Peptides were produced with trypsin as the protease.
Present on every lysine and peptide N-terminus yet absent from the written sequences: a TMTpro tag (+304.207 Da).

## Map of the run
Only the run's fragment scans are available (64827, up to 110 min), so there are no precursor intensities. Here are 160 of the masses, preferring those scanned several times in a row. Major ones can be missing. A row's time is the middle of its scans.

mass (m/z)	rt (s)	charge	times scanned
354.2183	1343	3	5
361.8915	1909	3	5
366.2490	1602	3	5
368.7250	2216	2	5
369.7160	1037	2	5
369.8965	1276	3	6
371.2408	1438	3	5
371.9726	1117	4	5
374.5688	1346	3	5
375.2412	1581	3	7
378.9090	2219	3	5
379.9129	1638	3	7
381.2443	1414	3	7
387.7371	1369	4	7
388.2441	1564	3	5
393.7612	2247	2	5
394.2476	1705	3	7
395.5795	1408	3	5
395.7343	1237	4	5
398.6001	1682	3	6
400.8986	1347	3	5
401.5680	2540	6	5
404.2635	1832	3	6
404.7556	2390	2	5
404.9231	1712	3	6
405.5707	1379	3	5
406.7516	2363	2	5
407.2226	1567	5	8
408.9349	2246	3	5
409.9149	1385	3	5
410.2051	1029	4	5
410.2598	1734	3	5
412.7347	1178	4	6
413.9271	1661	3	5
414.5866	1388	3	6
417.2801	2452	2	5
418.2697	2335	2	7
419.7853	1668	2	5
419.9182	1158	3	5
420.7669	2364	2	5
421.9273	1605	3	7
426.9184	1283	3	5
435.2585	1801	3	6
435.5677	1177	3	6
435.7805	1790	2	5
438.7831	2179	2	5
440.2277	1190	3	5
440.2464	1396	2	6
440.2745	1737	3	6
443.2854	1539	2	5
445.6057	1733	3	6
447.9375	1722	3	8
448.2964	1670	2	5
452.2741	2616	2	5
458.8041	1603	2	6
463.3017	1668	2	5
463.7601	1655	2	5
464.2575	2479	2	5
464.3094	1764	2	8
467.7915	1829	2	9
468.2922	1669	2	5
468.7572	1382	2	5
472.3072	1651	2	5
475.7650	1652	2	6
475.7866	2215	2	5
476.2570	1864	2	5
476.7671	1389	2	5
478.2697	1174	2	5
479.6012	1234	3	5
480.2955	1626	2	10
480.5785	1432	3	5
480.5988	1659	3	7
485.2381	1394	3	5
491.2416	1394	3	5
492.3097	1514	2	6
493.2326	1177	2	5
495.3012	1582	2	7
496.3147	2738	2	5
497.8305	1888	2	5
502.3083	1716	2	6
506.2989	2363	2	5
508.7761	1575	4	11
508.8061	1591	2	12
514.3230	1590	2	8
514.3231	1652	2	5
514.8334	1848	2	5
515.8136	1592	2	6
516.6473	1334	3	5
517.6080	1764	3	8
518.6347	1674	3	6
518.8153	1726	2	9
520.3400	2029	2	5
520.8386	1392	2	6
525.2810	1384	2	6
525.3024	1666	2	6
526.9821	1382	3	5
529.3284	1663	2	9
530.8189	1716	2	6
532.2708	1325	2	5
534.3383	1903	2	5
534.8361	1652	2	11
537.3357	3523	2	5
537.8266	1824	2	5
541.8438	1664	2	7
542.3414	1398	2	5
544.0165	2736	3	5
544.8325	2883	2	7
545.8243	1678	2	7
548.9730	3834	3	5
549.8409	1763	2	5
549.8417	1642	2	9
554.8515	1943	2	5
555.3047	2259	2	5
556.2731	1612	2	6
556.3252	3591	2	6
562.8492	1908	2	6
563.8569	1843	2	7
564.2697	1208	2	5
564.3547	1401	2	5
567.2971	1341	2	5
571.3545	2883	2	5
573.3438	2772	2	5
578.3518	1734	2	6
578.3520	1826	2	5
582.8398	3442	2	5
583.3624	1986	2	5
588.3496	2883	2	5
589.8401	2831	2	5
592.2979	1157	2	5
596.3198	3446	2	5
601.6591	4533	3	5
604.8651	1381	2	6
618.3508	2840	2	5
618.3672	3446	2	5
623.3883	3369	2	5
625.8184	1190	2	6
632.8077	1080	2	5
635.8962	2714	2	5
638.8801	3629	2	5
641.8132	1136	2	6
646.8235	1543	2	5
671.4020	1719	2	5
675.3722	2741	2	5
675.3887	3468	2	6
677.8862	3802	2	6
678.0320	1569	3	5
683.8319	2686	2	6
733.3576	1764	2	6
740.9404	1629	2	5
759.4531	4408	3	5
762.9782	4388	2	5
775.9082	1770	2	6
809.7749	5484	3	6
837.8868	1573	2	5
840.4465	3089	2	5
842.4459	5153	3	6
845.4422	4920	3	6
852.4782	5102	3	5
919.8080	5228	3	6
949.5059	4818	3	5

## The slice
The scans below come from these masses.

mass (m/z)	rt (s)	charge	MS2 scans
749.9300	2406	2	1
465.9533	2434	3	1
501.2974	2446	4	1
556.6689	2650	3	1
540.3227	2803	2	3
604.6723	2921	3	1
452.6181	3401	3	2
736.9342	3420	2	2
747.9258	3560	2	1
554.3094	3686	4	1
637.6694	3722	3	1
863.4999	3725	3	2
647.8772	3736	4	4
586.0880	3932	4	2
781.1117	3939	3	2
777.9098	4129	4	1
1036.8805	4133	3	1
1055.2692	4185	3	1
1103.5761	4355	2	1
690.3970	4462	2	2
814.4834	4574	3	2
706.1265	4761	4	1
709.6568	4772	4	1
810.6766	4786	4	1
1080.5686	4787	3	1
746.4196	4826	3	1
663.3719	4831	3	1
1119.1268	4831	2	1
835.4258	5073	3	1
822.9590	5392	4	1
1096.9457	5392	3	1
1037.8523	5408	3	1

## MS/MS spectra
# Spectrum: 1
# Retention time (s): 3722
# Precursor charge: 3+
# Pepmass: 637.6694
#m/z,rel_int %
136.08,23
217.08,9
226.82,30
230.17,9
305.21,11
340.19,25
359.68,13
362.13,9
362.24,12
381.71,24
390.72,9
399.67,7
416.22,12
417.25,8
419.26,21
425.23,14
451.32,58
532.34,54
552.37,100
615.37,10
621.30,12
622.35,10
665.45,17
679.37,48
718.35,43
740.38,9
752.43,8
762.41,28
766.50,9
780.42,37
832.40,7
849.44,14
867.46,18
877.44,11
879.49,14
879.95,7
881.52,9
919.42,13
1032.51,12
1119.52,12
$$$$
Peaks accounted for: y5 at 621.30 | y6 +P at 718.35 | y6²⁺ at 359.68 | y7 +N at 832.40 | y8 +S at 919.42 | y9 +L at 1032.51 | b1 +G at 362.24 | b3 +PY at 622.35 | b4 +G at 679.37 | b5 +T at 780.42 | b6 +V at 879.49 | b5-H2O at 762.41 | a5 at 752.43 | imm. Y at 136.08 | tag ion at 305.21
Peptide call: GPYGTVLSNPPYGER (0.65) or GPYGTVISNPPYGER (0.35)
Mass alone cannot separate the I and L versions.
Probably mixed in: NLM[Oxidation]TSYDTLTK, charge 3, m/z 637.68; its peaks: y1 at 451.32 | b2 at 532.34 | y2 at 552.37 | y3 at 665.45 | y4 at 766.50 | b5 at 867.46 | y5 at 881.52

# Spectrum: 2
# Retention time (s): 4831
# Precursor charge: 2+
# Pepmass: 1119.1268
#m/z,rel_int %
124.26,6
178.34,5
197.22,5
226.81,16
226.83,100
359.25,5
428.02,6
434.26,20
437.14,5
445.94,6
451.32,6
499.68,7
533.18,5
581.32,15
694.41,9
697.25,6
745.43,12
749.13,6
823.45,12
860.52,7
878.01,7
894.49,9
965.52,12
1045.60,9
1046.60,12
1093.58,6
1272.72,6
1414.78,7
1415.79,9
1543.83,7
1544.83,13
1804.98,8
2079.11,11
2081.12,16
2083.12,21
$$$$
Peaks accounted for: y11 at 1045.60 | y13 +QV at 1272.72 | b1 +E at 434.26 | b2 +F at 581.32 | b3 +I at 694.41 | b4 +E at 823.45 | b5 +A at 894.49 | b6 +A at 965.52 | b7 +Q at 1093.58 | y11 isotope at 1046.60
Peptide call: EFIEAAQVGGVSTSGIVIR (0.90)

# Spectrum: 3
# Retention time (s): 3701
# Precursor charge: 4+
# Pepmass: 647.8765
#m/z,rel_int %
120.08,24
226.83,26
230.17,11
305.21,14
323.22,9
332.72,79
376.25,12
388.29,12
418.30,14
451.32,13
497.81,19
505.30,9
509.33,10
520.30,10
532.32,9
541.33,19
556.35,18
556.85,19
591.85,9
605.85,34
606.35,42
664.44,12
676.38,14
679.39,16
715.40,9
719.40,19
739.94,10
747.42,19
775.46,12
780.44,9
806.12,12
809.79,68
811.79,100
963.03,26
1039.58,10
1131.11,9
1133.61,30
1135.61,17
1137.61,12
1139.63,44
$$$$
Peaks accounted for: y1 +K at 451.32 | y3 +GR at 664.44 | y3²⁺ at 332.72 | y6 +PYN[Deamidated] at 1039.58 | y6²⁺ at 520.30 | b1 +I at 418.30 | b3 +EE at 676.38 | b4 +A at 747.42 | b8²⁺ at 739.94 | b9²⁺ +A at 775.46 | b12²⁺ +PYN[Deamidated] at 963.03 | tag ion at 305.21
Peptide call: IEEALGEKAPYN[Deamidated]GRK (0.98)

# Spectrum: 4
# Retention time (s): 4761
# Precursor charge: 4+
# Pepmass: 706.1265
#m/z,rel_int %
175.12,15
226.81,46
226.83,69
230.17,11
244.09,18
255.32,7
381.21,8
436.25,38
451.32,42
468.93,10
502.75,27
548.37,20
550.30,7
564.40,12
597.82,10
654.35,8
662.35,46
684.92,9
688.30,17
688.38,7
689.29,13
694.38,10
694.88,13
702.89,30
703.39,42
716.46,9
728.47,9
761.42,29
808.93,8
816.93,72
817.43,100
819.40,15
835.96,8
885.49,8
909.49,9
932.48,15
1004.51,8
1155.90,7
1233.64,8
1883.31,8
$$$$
Peaks accounted for: y1 +R at 175.12 | y11²⁺ at 597.82 | y13²⁺ +PL at 702.89 | y13³⁺ at 468.93 | y15²⁺ +PM at 816.93 | b1 +M at 436.25 | b3 +PE at 662.35 | b4 +V at 761.42 | b6 +NE at 1004.51 | y13²⁺ isotope at 703.39 | y15²⁺ isotope at 817.43
Peptide call: MPEVNEAIPMPLGHGALEIGERR as its M+1 isotope (0.90)

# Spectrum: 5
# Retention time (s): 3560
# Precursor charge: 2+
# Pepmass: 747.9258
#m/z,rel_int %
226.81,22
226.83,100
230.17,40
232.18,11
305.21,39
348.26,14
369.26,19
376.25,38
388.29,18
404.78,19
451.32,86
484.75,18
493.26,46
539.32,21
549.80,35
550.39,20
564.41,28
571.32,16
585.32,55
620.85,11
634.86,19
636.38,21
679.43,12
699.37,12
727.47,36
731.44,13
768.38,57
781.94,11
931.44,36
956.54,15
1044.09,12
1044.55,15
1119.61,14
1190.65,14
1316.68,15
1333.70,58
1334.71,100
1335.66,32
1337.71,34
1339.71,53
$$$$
Peaks accounted for: y1 +K at 451.32 | y2 +L at 564.41 | y3 +Y at 727.47 | y5 +ND at 956.54 | y6 +Y at 1119.61 | b1 +A at 376.25 | b2 +Y at 539.32 | b4 +ND at 768.38 | b5 +Y at 931.44 | b6 +L at 1044.55 | a1 at 348.26 | tag ion at 305.21
Peptide call: AYNDYLK (0.99)

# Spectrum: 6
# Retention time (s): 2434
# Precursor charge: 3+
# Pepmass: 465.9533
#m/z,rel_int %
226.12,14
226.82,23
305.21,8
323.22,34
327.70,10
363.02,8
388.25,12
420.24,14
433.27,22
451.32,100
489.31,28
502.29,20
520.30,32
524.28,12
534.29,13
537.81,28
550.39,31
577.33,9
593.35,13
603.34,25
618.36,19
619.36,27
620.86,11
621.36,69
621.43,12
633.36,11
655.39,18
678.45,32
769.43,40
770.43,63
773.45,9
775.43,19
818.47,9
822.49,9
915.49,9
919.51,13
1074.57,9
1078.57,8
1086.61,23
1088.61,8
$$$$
Peaks accounted for: y1 +K at 451.32 | y2 +V at 550.39 | y3 +A at 621.43 | y4 +G at 678.45 | y5²⁺ +P at 388.25 | b2 +GA at 433.27 | b3 +S at 520.30 | b6 +TPG at 775.43 | b3-H2O at 502.29 | b4-H2O at 603.34 | PGA internal at 226.12 | tag ion at 305.21
Peptide call: GASTPGAVK (0.99)

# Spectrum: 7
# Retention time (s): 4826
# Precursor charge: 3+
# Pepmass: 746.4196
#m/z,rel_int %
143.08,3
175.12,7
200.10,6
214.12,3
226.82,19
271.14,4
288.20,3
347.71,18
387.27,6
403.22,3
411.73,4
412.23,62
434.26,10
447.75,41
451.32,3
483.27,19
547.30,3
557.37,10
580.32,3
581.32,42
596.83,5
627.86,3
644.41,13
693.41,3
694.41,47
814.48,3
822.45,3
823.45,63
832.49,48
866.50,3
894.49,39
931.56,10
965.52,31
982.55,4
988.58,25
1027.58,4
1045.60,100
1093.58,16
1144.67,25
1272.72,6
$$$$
Same neutral mass as scan 2, in a different charge state and at about the same time. Shared peaks include that scan's b2, b3, b4, b5, b6, b7, y11 and y13.
Peaks accounted for: y1 +R at 175.12 | y2 +I at 288.20 | y3 +V at 387.27 | y5 +GI at 557.37 | y6 +S at 644.41 | y8 +ST at 832.49 | y9 +V at 931.56 | y10 +G at 988.58 | y11 +G at 1045.60 | y12 +V at 1144.67 | y13 +Q at 1272.72 | b1 +E at 434.26 | b2 +F at 581.32 | b3 +I at 694.41 | b4 +E at 823.45 | b5 +A at 894.49 | b6 +A at 965.52 | b7 +Q at 1093.58 | y8-H2O at 814.48 | y11-H2O at 1027.58 | y13-H2O²⁺ at 627.86 | a5 at 866.50 | AA internal at 143.08 | AQ internal at 200.10 | VGG internal at 214.12 | AAQ internal at 271.14
Peptide call: EFIEAAQVGGVSTSGIVIR (0.99)

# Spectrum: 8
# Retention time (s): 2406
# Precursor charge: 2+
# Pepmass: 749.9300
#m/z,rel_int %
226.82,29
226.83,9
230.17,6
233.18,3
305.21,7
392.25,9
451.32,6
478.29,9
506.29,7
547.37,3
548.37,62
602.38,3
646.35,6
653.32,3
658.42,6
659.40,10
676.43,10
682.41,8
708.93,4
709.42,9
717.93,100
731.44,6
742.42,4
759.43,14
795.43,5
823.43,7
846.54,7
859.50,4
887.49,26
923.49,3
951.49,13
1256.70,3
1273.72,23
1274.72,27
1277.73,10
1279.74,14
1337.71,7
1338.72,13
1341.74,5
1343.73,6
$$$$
Peaks accounted for: y1 +K at 451.32 | y2 +P at 548.37 | y3 +Q at 676.43 | y5 +GI at 846.54 | b1 +S at 392.25 | b2 +N at 506.29 | b3 +M[Oxidation] at 653.32 | b5 +GI at 823.43 | b6 +Q at 951.49 | y3-H2O at 658.42 | y3-NH3 at 659.40 | b4-CH4SO at 646.35 | b5-CH4SO at 759.43 | b6-CH4SO at 887.49 | a2 at 478.29 | a5 at 795.43 | a6 at 923.49 | precursor-CH4SO²⁺ at 717.93 | tag ion at 305.21
Peptide call: SNM[Oxidation]GIQPK (0.99)

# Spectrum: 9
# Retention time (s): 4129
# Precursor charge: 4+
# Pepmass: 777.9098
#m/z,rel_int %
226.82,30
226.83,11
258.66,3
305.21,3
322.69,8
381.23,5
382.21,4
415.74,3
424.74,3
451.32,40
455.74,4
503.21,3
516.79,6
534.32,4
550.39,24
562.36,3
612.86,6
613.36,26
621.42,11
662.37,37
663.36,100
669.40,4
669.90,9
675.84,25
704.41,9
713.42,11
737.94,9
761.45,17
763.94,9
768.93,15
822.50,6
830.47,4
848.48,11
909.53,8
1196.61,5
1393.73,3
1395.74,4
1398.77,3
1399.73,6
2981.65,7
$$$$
Peaks accounted for: y1 +K at 451.32 | y2 +V at 550.39 | y3 +A at 621.42 | y5 +NS at 822.50 | y6 +S at 909.53 | b3 +AGT at 534.32 | b4 +Q at 662.37 | b5 +V at 761.45 | b6 +S at 848.48 | b6-H2O at 830.47 | tag ion at 305.21
Peptide call: AGTQVSTTGNEIFSSSQSLSNSAVK (0.90)

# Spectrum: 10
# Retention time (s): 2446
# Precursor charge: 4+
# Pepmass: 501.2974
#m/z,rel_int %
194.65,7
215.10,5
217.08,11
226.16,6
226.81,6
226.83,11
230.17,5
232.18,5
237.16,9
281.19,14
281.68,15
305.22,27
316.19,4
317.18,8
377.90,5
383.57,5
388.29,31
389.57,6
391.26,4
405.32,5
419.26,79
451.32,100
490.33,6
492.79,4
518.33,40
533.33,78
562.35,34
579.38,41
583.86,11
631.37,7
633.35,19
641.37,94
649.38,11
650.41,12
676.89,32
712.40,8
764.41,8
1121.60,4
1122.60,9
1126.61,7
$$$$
Peaks accounted for: y1 +K at 451.32 | y1²⁺ at 226.16 | y2 +Q at 579.38 | y3 +A at 650.41 | b1 +N at 419.26 | b2 +V at 518.33 | b3 +D at 633.35 | b4²⁺ +K at 533.33 | b5²⁺ +T at 583.86 | b6²⁺ +D at 641.37 | b7²⁺ +A at 676.89 | b8²⁺ +A at 712.40 | y2-NH3 at 562.35 | y2-NH3²⁺ at 281.68 | a1 at 391.26 | a2 at 490.33 | VD internal at 215.10 | TD internal at 217.08 | DKT-H2O internal at 631.37 | DKT internal at 649.38 | DKTD internal at 764.41 | tag ion at 305.22
Peptide call: NVDKTDAAQK (0.99)

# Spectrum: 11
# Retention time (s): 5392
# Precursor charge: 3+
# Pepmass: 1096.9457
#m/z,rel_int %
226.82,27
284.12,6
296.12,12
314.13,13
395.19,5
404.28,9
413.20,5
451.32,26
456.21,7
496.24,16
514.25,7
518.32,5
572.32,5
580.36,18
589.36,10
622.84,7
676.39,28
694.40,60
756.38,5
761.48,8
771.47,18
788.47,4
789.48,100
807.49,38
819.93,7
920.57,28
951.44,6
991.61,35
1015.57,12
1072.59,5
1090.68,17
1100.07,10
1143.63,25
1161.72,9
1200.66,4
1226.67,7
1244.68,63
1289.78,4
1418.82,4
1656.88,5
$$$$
Peaks accounted for: y1 +K at 451.32 | y2 +E at 580.36 | y3 +N at 694.40 | y4 +I at 807.49 | y5 +L at 920.57 | y6 +A at 991.61 | y7 +V at 1090.68 | y8 +A at 1161.72 | y9 +Q at 1289.78 | y10 +E at 1418.82 | b1 +V at 404.28 | b2 +N at 518.32 | b3 +A at 589.36 | b4 +S at 676.39 | b5 +L at 789.48 | b7 +PE at 1015.57 | b8 +G at 1072.59 | b9 +A at 1143.63 | b10 +T at 1244.68 | b14 at 1656.88 | b5-H2O at 771.47 | b10-H2O at 1226.67 | a5 at 761.48 | PEG internal at 284.12 | TPD-H2O internal at 296.12 | TPD internal at 314.13 | PDTV internal at 413.20 | PEGAT internal at 456.21 | PDTVT internal at 514.25
Peptide call: VNASLPEGATPDTVTLEQAVALINEK (0.99)

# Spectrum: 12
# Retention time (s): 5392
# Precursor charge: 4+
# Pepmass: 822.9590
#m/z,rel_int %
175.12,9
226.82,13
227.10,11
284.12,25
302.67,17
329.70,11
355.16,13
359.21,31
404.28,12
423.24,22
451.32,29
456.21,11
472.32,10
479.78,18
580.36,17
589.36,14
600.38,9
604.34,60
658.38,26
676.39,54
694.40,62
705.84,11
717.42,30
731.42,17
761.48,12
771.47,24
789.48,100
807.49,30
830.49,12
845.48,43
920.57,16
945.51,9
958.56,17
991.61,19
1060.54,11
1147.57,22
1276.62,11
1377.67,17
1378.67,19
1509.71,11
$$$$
The same neutral mass as scan 11, in a different charge state and at about the same time. Shared peaks include that scan's b4, b5, y1, y2, y3, y4, y5 and y6.
Peaks accounted for: y1 +K at 451.32 | y2 +E at 580.36 | y3 +N at 694.40 | y4 +I at 807.49 | y5 +L at 920.57 | y6 +A at 991.61 | b1 +V at 404.28 | b3 +NA at 589.36 | b4 +S at 676.39 | b5 +L at 789.48 | b4-H2O at 658.38 | b5-H2O at 771.47 | a5 at 761.48 | PE internal at 227.10 | PEG internal at 284.12 | PEGA internal at 355.16 | PEGAT internal at 456.21
Peptide call: VNASLPEGATPDTVTLEQAVALINEK (0.90)
Probably mixed in: GNQLQLMTESDDVMQALIR, charge 3, m/z 822.76; its peaks: y1 at 175.12 | y4 at 472.32 | y5 at 600.38 | b3 at 604.34 | b4 at 717.42 | y6 at 731.42 | y7 at 830.49 | b5 at 845.48 | y8 at 945.51 | b6 at 958.56 | y9 at 1060.54 | y10 at 1147.57 | y11 at 1276.62 | y12 at 1377.67

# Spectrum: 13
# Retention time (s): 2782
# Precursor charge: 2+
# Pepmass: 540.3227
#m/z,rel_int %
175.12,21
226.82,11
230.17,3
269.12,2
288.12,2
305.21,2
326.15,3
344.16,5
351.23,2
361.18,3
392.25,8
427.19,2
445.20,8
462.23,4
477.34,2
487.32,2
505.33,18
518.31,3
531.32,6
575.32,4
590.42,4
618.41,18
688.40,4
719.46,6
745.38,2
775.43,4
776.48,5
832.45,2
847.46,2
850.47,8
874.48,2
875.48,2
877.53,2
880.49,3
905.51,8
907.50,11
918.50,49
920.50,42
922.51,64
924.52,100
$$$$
Peaks accounted for: y1 +R at 175.12 | y3 +GE at 361.18 | y4 +T at 462.23 | y5 +I at 575.32 | y6 +L at 688.40 | b1 +S at 392.25 | b2 +L at 505.33 | b3 +I at 618.41 | b4 +T at 719.46 | b5 +G at 776.48 | y3-NH3 at 344.16 | y4-NH3 at 445.20 | b2-H2O at 487.32 | a2 at 477.34 | a3 at 590.42 | precursor-H2O²⁺ at 531.32 | TGE internal at 288.12 | tag ion at 305.21
Peptide call: SLITGER (0.99)

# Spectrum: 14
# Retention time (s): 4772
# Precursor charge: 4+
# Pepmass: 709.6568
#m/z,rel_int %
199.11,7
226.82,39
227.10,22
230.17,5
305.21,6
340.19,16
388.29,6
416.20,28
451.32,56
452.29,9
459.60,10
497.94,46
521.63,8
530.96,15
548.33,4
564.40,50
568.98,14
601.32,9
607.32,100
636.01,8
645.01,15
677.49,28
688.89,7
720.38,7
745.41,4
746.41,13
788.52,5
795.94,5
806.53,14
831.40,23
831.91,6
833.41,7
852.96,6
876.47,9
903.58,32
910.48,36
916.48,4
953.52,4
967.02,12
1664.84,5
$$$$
Peaks accounted for: y1 +K at 451.32 | y2 +L at 564.40 | y3 +L at 677.49 | y4 +E at 806.53 | y5 +P at 903.58 | b4 at 831.40 | b4²⁺ at 416.20 | b6²⁺ +IK at 688.89 | b6³⁺ at 459.60 | b7²⁺ +D at 746.41 | b7³⁺ at 497.94 | b8²⁺ +V at 795.94 | b8³⁺ at 530.96 | b9²⁺ +N at 852.96 | b9³⁺ at 568.98 | b10²⁺ +D at 910.48 | b10³⁺ at 607.32 | b11²⁺ +L at 967.02 | b11³⁺ at 645.01 | b13³⁺ +PE at 720.38 | y4-H2O at 788.52 | PE-CO internal at 199.11 | PE internal at 227.10 | LPE internal at 340.19 | KD internal at 548.33 | tag ion at 305.21
Peptide call: EYD[Dehydrated]HIKDVNDLPELLK (0.65) or E[Dehydrated]YDHIKDVNDLPELLK (0.25)
Positional isomers that this scan does not fully resolve.

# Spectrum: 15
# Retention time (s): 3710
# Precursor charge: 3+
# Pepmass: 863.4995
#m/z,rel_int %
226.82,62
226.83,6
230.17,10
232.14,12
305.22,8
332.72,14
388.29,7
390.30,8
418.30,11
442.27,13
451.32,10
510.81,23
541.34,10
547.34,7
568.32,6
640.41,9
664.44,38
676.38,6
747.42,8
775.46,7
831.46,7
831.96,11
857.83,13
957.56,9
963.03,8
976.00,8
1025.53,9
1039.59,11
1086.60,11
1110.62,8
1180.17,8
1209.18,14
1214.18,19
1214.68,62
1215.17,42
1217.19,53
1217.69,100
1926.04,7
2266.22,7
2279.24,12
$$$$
The same neutral mass as scan 3, in a different charge state and at about the same time. Shared peaks include scan 3's b3, b4, b9²⁺, b12²⁺, y1, y3, y3²⁺ and y6.
Peaks accounted for: y1 +K at 451.32 | y3 +GR at 664.44 | y3²⁺ at 332.72 | y6 +PYN[Deamidated] at 1039.59 | y7 +A at 1110.62 | b1 +I at 418.30 | b2 +E at 547.34 | b3 +E at 676.38 | b4 +A at 747.42 | b9²⁺ at 775.46 | b12²⁺ +PYN[Deamidated] at 963.03 | a1 at 390.30 | precursor-NH3³⁺ at 857.83 | tag ion at 305.22
Peptide call: IEEALGEKAPYN[Deamidated]GRK (0.99)

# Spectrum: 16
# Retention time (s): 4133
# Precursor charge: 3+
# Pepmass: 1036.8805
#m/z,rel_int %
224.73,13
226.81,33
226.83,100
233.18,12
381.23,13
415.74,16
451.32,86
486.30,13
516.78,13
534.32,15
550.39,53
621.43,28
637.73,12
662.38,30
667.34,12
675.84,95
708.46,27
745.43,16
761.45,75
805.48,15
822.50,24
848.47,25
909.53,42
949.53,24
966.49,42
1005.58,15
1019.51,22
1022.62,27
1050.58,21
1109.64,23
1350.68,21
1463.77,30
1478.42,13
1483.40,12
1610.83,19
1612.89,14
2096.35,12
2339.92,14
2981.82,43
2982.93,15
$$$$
Same neutral mass as scan 9, at another charge and at about the same time. The peaks in common include scan 9's b4, b5, b6, y1, y2, y3, y5 and y6.
Peaks accounted for: y1 +K at 451.32 | y2 +V at 550.39 | y3 +A at 621.43 | y4 +S at 708.46 | y5 +N at 822.50 | y6 +S at 909.53 | y7 +L at 1022.62 | y8 +S at 1109.64 | b3 +AGT at 534.32 | b4 +Q at 662.38 | b5 +V at 761.45 | b6 +S at 848.47 | b7 +T at 949.53 | b8 +T at 1050.58 | b11 +GNE at 1350.68 | b12 +I at 1463.77 | b13 +F at 1610.83 | y5-NH3 at 805.48 | y7-NH3 at 1005.58
Peptide call: AGTQVSTTGNEIFSSSQSLSNSAVK (0.99)

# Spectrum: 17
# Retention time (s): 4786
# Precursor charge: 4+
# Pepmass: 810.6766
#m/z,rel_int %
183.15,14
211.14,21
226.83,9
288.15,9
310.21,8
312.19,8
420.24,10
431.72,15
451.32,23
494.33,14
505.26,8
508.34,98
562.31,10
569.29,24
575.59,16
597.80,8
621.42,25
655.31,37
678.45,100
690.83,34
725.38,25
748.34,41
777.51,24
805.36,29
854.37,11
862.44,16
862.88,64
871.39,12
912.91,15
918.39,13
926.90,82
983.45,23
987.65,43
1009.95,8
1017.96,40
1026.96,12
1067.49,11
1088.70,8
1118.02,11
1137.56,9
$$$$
Peaks accounted for: y1 +K at 451.32 | y2 +G at 508.34 | y3 +L at 621.42 | y4 +G at 678.45 | y5 +V at 777.51 | y7 +PL at 987.65 | y7²⁺ at 494.33 | y8 +T at 1088.70 | b1 +D at 420.24 | b3 +AA at 562.31 | b4 +Y at 725.38 | b5 +H at 862.44 | b5²⁺ at 431.72 | b6²⁺ +F at 505.26 | b7 +Q at 1137.56 | b7²⁺ at 569.29 | b8²⁺ +G at 597.80 | b9²⁺ +D at 655.31 | b10²⁺ +A at 690.83 | b11²⁺ +D at 748.34 | b12²⁺ +N at 805.36 | b13²⁺ +D at 862.88 | b14²⁺ +Q at 926.90 | b15²⁺ +L at 983.45 | b16²⁺ +S at 1026.96 | b13-NH3²⁺ at 854.37 | b14-NH3²⁺ at 918.39 | b16-H2O²⁺ at 1017.96 | b17-H2O²⁺ at 1067.49 | b18-H2O²⁺ at 1118.02 | PL-CO internal at 183.15 | PL internal at 211.14 | SVT internal at 288.15 | PLV internal at 310.21 | TPL internal at 312.19
Peptide call: DAAYHFQGDADNDQLSVTPLVGLGK (0.99)

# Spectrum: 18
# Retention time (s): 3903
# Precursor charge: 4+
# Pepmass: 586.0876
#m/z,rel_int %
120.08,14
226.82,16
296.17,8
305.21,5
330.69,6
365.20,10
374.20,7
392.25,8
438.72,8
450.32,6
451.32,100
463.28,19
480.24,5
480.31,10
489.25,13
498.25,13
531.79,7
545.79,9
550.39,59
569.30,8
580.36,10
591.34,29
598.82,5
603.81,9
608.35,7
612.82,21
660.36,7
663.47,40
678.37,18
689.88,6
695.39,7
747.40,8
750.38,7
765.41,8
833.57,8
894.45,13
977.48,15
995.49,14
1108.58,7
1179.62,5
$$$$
Peaks accounted for: y1 +K at 451.32 | y2 +V at 550.39 | y3 +L at 663.47 | y5 +GI at 833.57 | b1 +S at 392.25 | b2 +A at 463.28 | b3 +Q at 591.34 | b4 +S at 678.37 | b5 +S at 765.41 | b6 +E at 894.45 | b7 +T at 995.49 | b8 +I at 1108.58 | b9 +A at 1179.62 | b4-H2O at 660.36 | b5-H2O at 747.40 | b7-H2O at 977.48 | tag ion at 305.21
Peptide call: SAQSSETIANNTGILVK (0.99)

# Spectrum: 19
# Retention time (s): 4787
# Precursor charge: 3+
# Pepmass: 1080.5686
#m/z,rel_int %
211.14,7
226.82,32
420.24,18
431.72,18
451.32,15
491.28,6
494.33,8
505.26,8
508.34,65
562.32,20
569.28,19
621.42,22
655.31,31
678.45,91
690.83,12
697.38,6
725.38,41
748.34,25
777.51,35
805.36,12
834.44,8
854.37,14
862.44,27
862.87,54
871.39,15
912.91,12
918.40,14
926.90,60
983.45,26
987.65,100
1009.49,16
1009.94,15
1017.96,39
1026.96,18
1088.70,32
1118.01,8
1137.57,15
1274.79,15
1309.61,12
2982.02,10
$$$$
Same neutral mass as scan 17, at another charge and at about the same time. Recurring here: that scan's y1, y2, y3, y4, y5, y7, y7²⁺ and y8.
Peaks accounted for: y1 +K at 451.32 | y2 +G at 508.34 | y3 +L at 621.42 | y4 +G at 678.45 | y5 +V at 777.51 | y7 +PL at 987.65 | y7²⁺ at 494.33 | y8 +T at 1088.70 | y10 +SV at 1274.79 | b1 +D at 420.24 | b2 +A at 491.28 | b3 +A at 562.32 | b4 +Y at 725.38 | b5 +H at 862.44 | b5²⁺ at 431.72 | b6²⁺ +F at 505.26 | b7 +Q at 1137.57 | b7²⁺ at 569.28 | b9 +GD at 1309.61 | b9²⁺ at 655.31 | b10²⁺ +A at 690.83 | b11²⁺ +D at 748.34 | b12²⁺ +N at 805.36 | b13²⁺ +D at 862.87 | b14²⁺ +Q at 926.90 | b15²⁺ +L at 983.45 | b16²⁺ +S at 1026.96 | b13-NH3²⁺ at 854.37 | b14-NH3²⁺ at 918.40 | b16-H2O²⁺ at 1017.96 | b18-H2O²⁺ at 1118.01 | a4 at 697.38 | a5 at 834.44 | PL internal at 211.14
Peptide call: DAAYHFQGDADNDQLSVTPLVGLGK (0.99)

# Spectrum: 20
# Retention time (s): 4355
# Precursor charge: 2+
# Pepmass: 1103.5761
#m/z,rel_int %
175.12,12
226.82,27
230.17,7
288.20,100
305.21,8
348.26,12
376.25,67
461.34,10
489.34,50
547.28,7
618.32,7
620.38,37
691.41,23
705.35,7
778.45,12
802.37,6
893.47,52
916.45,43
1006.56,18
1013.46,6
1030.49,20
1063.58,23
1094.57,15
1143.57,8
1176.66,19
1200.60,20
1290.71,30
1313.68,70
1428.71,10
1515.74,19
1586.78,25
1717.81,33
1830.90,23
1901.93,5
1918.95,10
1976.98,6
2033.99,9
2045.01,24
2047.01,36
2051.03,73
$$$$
Peaks accounted for: y1 +R at 175.12 | y2 +I at 288.20 | y5 +GSD at 547.28 | y6 +A at 618.32 | y7 +S at 705.35 | y9 +PN at 916.45 | y10 +N at 1030.49 | y11 +L at 1143.57 | y12 +G at 1200.60 | y13 +L at 1313.68 | y14 +D at 1428.71 | y15 +S at 1515.74 | y16 +A at 1586.78 | y17 +M at 1717.81 | y18 +I at 1830.90 | b1 +A at 376.25 | b2 +I at 489.34 | b3 +M at 620.38 | b4 +A at 691.41 | b5 +S at 778.45 | b6 +D at 893.47 | b7 +L at 1006.56 | b8 +G at 1063.58 | b9 +L at 1176.66 | b10 +N at 1290.71 | b17 at 1918.95 | y8-NH3 at 802.37 | y10-NH3 at 1013.46 | b17-NH3 at 1901.93 | a1 at 348.26 | a2 at 461.34 | precursor-H2O²⁺ at 1094.57 | tag ion at 305.21
Peptide call: AIMASDLGLNPNSAGSDIR (0.99)

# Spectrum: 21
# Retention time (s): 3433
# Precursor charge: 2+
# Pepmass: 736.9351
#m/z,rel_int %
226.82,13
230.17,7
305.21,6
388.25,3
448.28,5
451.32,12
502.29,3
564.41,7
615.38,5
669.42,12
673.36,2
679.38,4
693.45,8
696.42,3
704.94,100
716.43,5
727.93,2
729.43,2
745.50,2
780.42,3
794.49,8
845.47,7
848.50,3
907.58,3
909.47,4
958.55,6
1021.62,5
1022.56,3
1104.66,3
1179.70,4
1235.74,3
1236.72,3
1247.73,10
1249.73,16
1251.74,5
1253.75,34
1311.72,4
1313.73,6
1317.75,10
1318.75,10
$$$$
Peaks accounted for: y1 +K at 451.32 | y2 +L at 564.41 | y3 +E at 693.45 | y4 +T at 794.49 | y5 +L at 907.58 | y6 +N at 1021.62 | b3 +M[Oxidation]NL at 679.38 | b4 +T at 780.42 | b5 +E at 909.47 | b6 +L at 1022.56 | b2-CH4SO at 502.29 | b3-CH4SO at 615.38 | b4-CH4SO at 716.43 | b5-CH4SO at 845.47 | b6-CH4SO at 958.55 | precursor-CH4SO²⁺ at 704.94 | precursor-H2O²⁺ at 727.93 | tag ion at 305.21
Peptide call: M[Oxidation]NLTELK (0.95)

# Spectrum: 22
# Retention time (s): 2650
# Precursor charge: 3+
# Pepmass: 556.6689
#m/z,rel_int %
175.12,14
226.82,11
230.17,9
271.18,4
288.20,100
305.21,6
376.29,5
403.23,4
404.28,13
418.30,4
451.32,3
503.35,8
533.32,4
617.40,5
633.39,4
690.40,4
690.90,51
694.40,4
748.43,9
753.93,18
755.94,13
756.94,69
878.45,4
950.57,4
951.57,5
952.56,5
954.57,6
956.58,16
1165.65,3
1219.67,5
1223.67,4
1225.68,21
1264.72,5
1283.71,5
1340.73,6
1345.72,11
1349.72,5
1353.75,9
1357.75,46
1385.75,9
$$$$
Peaks accounted for: y1 +R at 175.12 | y2 +I at 288.20 | y3 +D at 403.23 | y7 at 1165.65 | y8 +V at 1264.72 | b1 +V at 404.28 | b2 +V at 503.35 | b3 +N at 617.40 | b6²⁺ +SKE at 633.39 | b7²⁺ +D at 690.90 | y2-NH3 at 271.18 | a1 at 376.29 | tag ion at 305.21
Peptide call: VVNSKEDIR (0.99)

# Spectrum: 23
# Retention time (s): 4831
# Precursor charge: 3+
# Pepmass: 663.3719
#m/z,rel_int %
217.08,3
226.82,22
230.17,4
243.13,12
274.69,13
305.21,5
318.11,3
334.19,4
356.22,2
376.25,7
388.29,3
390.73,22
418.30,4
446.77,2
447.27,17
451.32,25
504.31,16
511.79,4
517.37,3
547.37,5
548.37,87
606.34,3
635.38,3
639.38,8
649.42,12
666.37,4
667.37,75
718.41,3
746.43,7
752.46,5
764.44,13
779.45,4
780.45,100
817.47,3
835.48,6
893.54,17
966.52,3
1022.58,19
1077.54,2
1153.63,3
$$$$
Peaks accounted for: y1 +K at 451.32 | y2 +P at 548.37 | y2²⁺ at 274.69 | y3 +T at 649.42 | y4 +D at 764.44 | y5 +A at 835.48 | y6 +M at 966.52 | b1 +A at 376.25 | b3 +AG at 504.31 | b4 +Y at 667.37 | b5 +I at 780.45 | b6 +I at 893.54 | b7 +E at 1022.58 | b8 +M at 1153.63 | y4-H2O at 746.43 | y5-H2O at 817.47 | a4 at 639.38 | a5 at 752.46 | DT internal at 217.08 | IE internal at 243.13 | MAD internal at 318.11 | IIE internal at 356.22 | tag ion at 305.21
Peptide call: AAGYIIEMADTPK (0.99)

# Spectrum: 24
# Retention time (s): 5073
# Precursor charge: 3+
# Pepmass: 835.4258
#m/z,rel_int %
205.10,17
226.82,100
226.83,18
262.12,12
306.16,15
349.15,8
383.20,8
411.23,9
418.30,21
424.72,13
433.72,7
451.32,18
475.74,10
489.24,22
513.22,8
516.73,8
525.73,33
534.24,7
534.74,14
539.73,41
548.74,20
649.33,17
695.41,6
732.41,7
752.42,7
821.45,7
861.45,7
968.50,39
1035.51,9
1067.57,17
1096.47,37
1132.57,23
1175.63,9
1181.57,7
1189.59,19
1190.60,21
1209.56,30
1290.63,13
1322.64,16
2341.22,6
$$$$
Peaks accounted for: y2 +MR at 306.16 | y6 at 732.41 | y7 +E at 861.45 | y9 +SS at 1035.51 | y10 +P at 1132.57 | y11 +G at 1189.59 | y12 +T at 1290.63 | b1 +L at 418.30 | b3 +YN at 695.41 | b4 +G at 752.42 | b6 +SE at 968.50 | b7 +V at 1067.57 | b5-H2O at 821.45 | y11 isotope at 1190.60
Peptide call: LYNGSEVFTGPSSEALLEMR (0.99)

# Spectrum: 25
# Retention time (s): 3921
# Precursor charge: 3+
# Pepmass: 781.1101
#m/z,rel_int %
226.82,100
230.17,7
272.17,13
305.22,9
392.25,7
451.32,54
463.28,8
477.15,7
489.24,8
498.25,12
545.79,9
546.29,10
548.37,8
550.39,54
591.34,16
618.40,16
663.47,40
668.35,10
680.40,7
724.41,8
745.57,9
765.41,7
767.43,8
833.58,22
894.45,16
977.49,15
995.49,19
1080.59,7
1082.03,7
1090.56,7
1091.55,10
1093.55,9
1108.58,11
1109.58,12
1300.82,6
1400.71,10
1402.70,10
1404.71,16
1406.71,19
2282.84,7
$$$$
Same neutral mass as scan 18, in a different charge state and at about the same time. Shared peaks include scan 18's b5, b6, b7, b8, y1, y2, y3 and y5.
Peaks accounted for: y1 +K at 451.32 | y2 +V at 550.39 | y3 +L at 663.47 | y5 +GI at 833.58 | b1 +S at 392.25 | b2 +A at 463.28 | b3 +Q at 591.34 | b5 +SS at 765.41 | b6 +E at 894.45 | b7 +T at 995.49 | b8 +I at 1108.58 | b7-H2O at 977.49 | b8-H2O at 1090.56 | b8-NH3 at 1091.55 | a8 at 1080.59 | tag ion at 305.22 | b8 isotope at 1109.58
Peptide call: SAQSSETIANNTGILVK (0.99)

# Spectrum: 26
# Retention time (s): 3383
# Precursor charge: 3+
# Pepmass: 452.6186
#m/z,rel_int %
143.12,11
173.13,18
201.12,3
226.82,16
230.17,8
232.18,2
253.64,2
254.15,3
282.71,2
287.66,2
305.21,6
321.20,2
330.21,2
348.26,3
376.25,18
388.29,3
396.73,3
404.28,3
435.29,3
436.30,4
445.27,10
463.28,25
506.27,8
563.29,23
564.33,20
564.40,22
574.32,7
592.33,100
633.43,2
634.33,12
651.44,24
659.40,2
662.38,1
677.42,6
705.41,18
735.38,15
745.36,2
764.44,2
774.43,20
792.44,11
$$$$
Peaks accounted for: y2 +IK at 564.40 | y2²⁺ at 282.71 | y3 +S at 651.44 | b1 +A at 376.25 | b2 +S at 463.28 | b3 +E at 592.33 | b4 +I at 705.41 | b5 +S at 792.44 | y3-H2O at 633.43 | b2-H2O at 445.27 | b3-H2O at 574.32 | b5-H2O at 774.43 | a1 at 348.26 | a2 at 435.29 | a3 at 564.33 | a4 at 677.42 | a5 at 764.44 | IS-CO internal at 173.13 | IS internal at 201.12 | tag ion at 305.21
Peptide call: ASEISIK (0.95)

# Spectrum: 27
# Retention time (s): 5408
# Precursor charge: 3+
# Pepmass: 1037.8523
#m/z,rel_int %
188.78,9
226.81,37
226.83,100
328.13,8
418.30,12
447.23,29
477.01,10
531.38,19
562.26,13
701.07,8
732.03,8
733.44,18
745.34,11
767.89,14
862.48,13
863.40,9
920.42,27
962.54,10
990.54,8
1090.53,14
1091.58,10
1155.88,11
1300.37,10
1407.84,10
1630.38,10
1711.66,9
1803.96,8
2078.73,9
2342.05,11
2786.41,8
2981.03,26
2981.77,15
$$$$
Peaks accounted for: y4 at 447.23 | y5 +D at 562.26 | y8 +GML at 863.40 | y9 +G at 920.42 | y11 +GL at 1090.53 | b1 +L at 418.30 | b2 +I at 531.38 | b4 +SD at 733.44 | b5 +E at 862.48 | b6 +Q at 990.54 | b7 +T at 1091.58 | a6 at 962.54
Peptide call: LISDEQTSENLTSAIDGLGGMLDSANR (0.90)

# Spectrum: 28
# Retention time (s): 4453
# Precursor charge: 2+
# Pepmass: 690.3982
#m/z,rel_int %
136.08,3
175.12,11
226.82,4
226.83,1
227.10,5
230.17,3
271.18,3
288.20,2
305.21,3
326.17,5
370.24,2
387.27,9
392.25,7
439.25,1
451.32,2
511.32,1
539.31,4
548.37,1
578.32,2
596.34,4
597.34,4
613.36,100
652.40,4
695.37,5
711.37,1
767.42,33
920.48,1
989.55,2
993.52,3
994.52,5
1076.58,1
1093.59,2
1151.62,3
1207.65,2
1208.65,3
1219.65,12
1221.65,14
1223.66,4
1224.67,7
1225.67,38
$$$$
Peaks accounted for: y1 +R at 175.12 | y2 +L at 288.20 | y3 +V at 387.27 | y5 +PE at 613.36 | b1 +S at 392.25 | b2 +F at 539.31 | b3 +I at 652.40 | b4 +D at 767.42 | b6 +PE at 993.52 | y2-NH3 at 271.18 | y3-NH3 at 370.24 | y5-NH3 at 596.34 | y6-NH3 at 711.37 | a2 at 511.32 | PE internal at 227.10 | IDP internal at 326.17 | PEVL internal at 439.25 | tag ion at 305.21
Peptide call: SFIDPEVLR (0.99)

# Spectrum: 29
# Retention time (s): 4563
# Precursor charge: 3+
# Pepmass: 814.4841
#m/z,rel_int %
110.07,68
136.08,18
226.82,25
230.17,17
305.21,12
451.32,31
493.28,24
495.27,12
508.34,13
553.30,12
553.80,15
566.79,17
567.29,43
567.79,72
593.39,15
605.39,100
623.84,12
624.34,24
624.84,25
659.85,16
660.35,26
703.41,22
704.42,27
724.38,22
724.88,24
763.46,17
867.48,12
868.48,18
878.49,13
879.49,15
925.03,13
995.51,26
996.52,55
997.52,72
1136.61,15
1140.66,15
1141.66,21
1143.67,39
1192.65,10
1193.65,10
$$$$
Peaks accounted for: y1 +K at 451.32 | y3 +AA at 593.39 | y8 at 1136.61 | b11²⁺ at 925.03 | tag ion at 305.21
Peptide call: LEVNKLGEELDAAK (0.60)

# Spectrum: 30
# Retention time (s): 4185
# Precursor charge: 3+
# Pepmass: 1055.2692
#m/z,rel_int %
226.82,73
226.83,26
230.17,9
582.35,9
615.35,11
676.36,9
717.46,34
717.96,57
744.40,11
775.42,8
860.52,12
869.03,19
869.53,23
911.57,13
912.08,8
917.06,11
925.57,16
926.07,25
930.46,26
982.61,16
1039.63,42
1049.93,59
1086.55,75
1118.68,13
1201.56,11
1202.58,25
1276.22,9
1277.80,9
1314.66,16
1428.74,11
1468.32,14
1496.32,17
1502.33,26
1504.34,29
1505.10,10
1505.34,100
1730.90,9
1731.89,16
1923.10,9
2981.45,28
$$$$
Peaks accounted for: y6 at 615.35 | y7 +E at 744.40 | y9 +GE at 930.46 | y11 +GV at 1086.55 | y13 +ID at 1314.66 | y17 at 1730.90 | b7²⁺ at 717.46 | b10²⁺ +TTT at 869.03 | b11²⁺ +I at 925.57 | b13²⁺ +ID at 1039.63 | b11-NH3²⁺ at 917.06 | b7²⁺ isotope at 717.96 | b10²⁺ isotope at 869.53 | b11²⁺ isotope at 926.07 | y17 isotope at 1731.89
Peptide call: RVVINKDTTTIIDGVGEEAAIQGR (0.90)

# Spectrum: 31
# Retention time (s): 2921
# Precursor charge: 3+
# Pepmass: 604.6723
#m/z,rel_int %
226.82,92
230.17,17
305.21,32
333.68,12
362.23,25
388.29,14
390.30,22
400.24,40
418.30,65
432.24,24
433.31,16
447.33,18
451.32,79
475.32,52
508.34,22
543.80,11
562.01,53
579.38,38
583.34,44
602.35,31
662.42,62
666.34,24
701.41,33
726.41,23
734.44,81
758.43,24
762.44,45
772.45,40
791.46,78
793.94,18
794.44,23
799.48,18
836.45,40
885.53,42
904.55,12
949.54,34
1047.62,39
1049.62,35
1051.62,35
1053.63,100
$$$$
Peaks accounted for: y1 +K at 451.32 | y2 +Q at 579.38 | y3 +M[Oxidation] at 726.41 | y4²⁺ +H at 432.24 | b3 +M[Oxidation]VD at 666.34 | b5 +VA at 836.45 | b6 +L at 949.54 | b7²⁺ +H at 543.80 | y1-H2O at 433.31 | y3-CH4SO at 662.42 | y4-CH4SO at 799.48 | y4-CH4SO²⁺ at 400.24 | b3-CH4SO at 602.35 | b4-CH4SO at 701.41 | b5-CH4SO at 772.45 | b6-CH4SO at 885.53 | precursor-CH4SO³⁺ at 583.34 | tag ion at 305.21
Peptide call: M[Oxidation]VDVALHM[Oxidation]QK (0.99)

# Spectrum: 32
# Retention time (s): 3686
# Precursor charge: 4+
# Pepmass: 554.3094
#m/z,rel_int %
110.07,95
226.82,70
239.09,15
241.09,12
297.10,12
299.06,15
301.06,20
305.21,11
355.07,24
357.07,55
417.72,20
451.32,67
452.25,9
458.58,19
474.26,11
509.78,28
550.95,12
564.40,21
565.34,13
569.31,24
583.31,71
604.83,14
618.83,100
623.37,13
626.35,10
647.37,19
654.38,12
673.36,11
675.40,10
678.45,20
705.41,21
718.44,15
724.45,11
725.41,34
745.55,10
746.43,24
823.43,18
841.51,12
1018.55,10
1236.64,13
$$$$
Peaks accounted for: y1 +K at 451.32 | y2 +L at 564.40 | y3 +N at 678.45 | y4 +Y at 841.51 | b4²⁺ at 417.72 | b5²⁺ +L at 474.26 | b6 +A at 1018.55 | b6²⁺ at 509.78 | b7²⁺ +F at 583.31 | b8 +A at 1236.64 | b8²⁺ at 618.83 | b9³⁺ +H at 458.58 | b11³⁺ +YN at 550.95 | imm. H at 110.07 | tag ion at 305.21
Peptide call: REEDLAFAHYNLK (0.99)

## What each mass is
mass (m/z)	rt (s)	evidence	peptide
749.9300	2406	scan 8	SNM[Oxidation]GIQPK
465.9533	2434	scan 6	GASTPGAVK
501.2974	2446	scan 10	NVDKTDAAQK
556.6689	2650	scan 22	VVNSKEDIR
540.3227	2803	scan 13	SLITGER
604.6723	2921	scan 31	M[Oxidation]VDVALHM[Oxidation]QK
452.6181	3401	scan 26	ASEISIK
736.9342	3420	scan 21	M[Oxidation]NLTELK
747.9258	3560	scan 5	AYNDYLK
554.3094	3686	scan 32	REEDLAFAHYNLK
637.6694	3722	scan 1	GPYGTVLSNPPYGER (I or L uncertain)
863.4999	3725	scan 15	IEEALGEKAPYN[Deamidated]GRK
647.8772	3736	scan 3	IEEALGEKAPYN[Deamidated]GRK
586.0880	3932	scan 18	SAQSSETIANNTGILVK
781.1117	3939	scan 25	SAQSSETIANNTGILVK
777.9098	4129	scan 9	AGTQVSTTGNEIFSSSQSLSNSAVK
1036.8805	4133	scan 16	AGTQVSTTGNEIFSSSQSLSNSAVK
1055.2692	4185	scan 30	RVVINKDTTTIIDGVGEEAAIQGR
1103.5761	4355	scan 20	AIMASDLGLNPNSAGSDIR
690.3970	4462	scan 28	SFIDPEVLR
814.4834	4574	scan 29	LEVNKLGEELDAAK (uncertain)
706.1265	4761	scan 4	MPEVNEAIPMPLGHGALEIGERR as its M+1 isotope
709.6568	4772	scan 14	EYD[Dehydrated]HIKDVNDLPELLK (site uncertain)
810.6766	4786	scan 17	DAAYHFQGDADNDQLSVTPLVGLGK
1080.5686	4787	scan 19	DAAYHFQGDADNDQLSVTPLVGLGK
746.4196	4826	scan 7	EFIEAAQVGGVSTSGIVIR
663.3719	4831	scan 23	AAGYIIEMADTPK
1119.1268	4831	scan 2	EFIEAAQVGGVSTSGIVIR
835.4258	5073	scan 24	LYNGSEVFTGPSSEALLEMR
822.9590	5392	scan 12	VNASLPEGATPDTVTLEQAVALINEK
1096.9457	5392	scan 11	VNASLPEGATPDTVTLEQAVALINEK
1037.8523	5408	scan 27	LISDEQTSENLTSAIDGLGGMLDSANR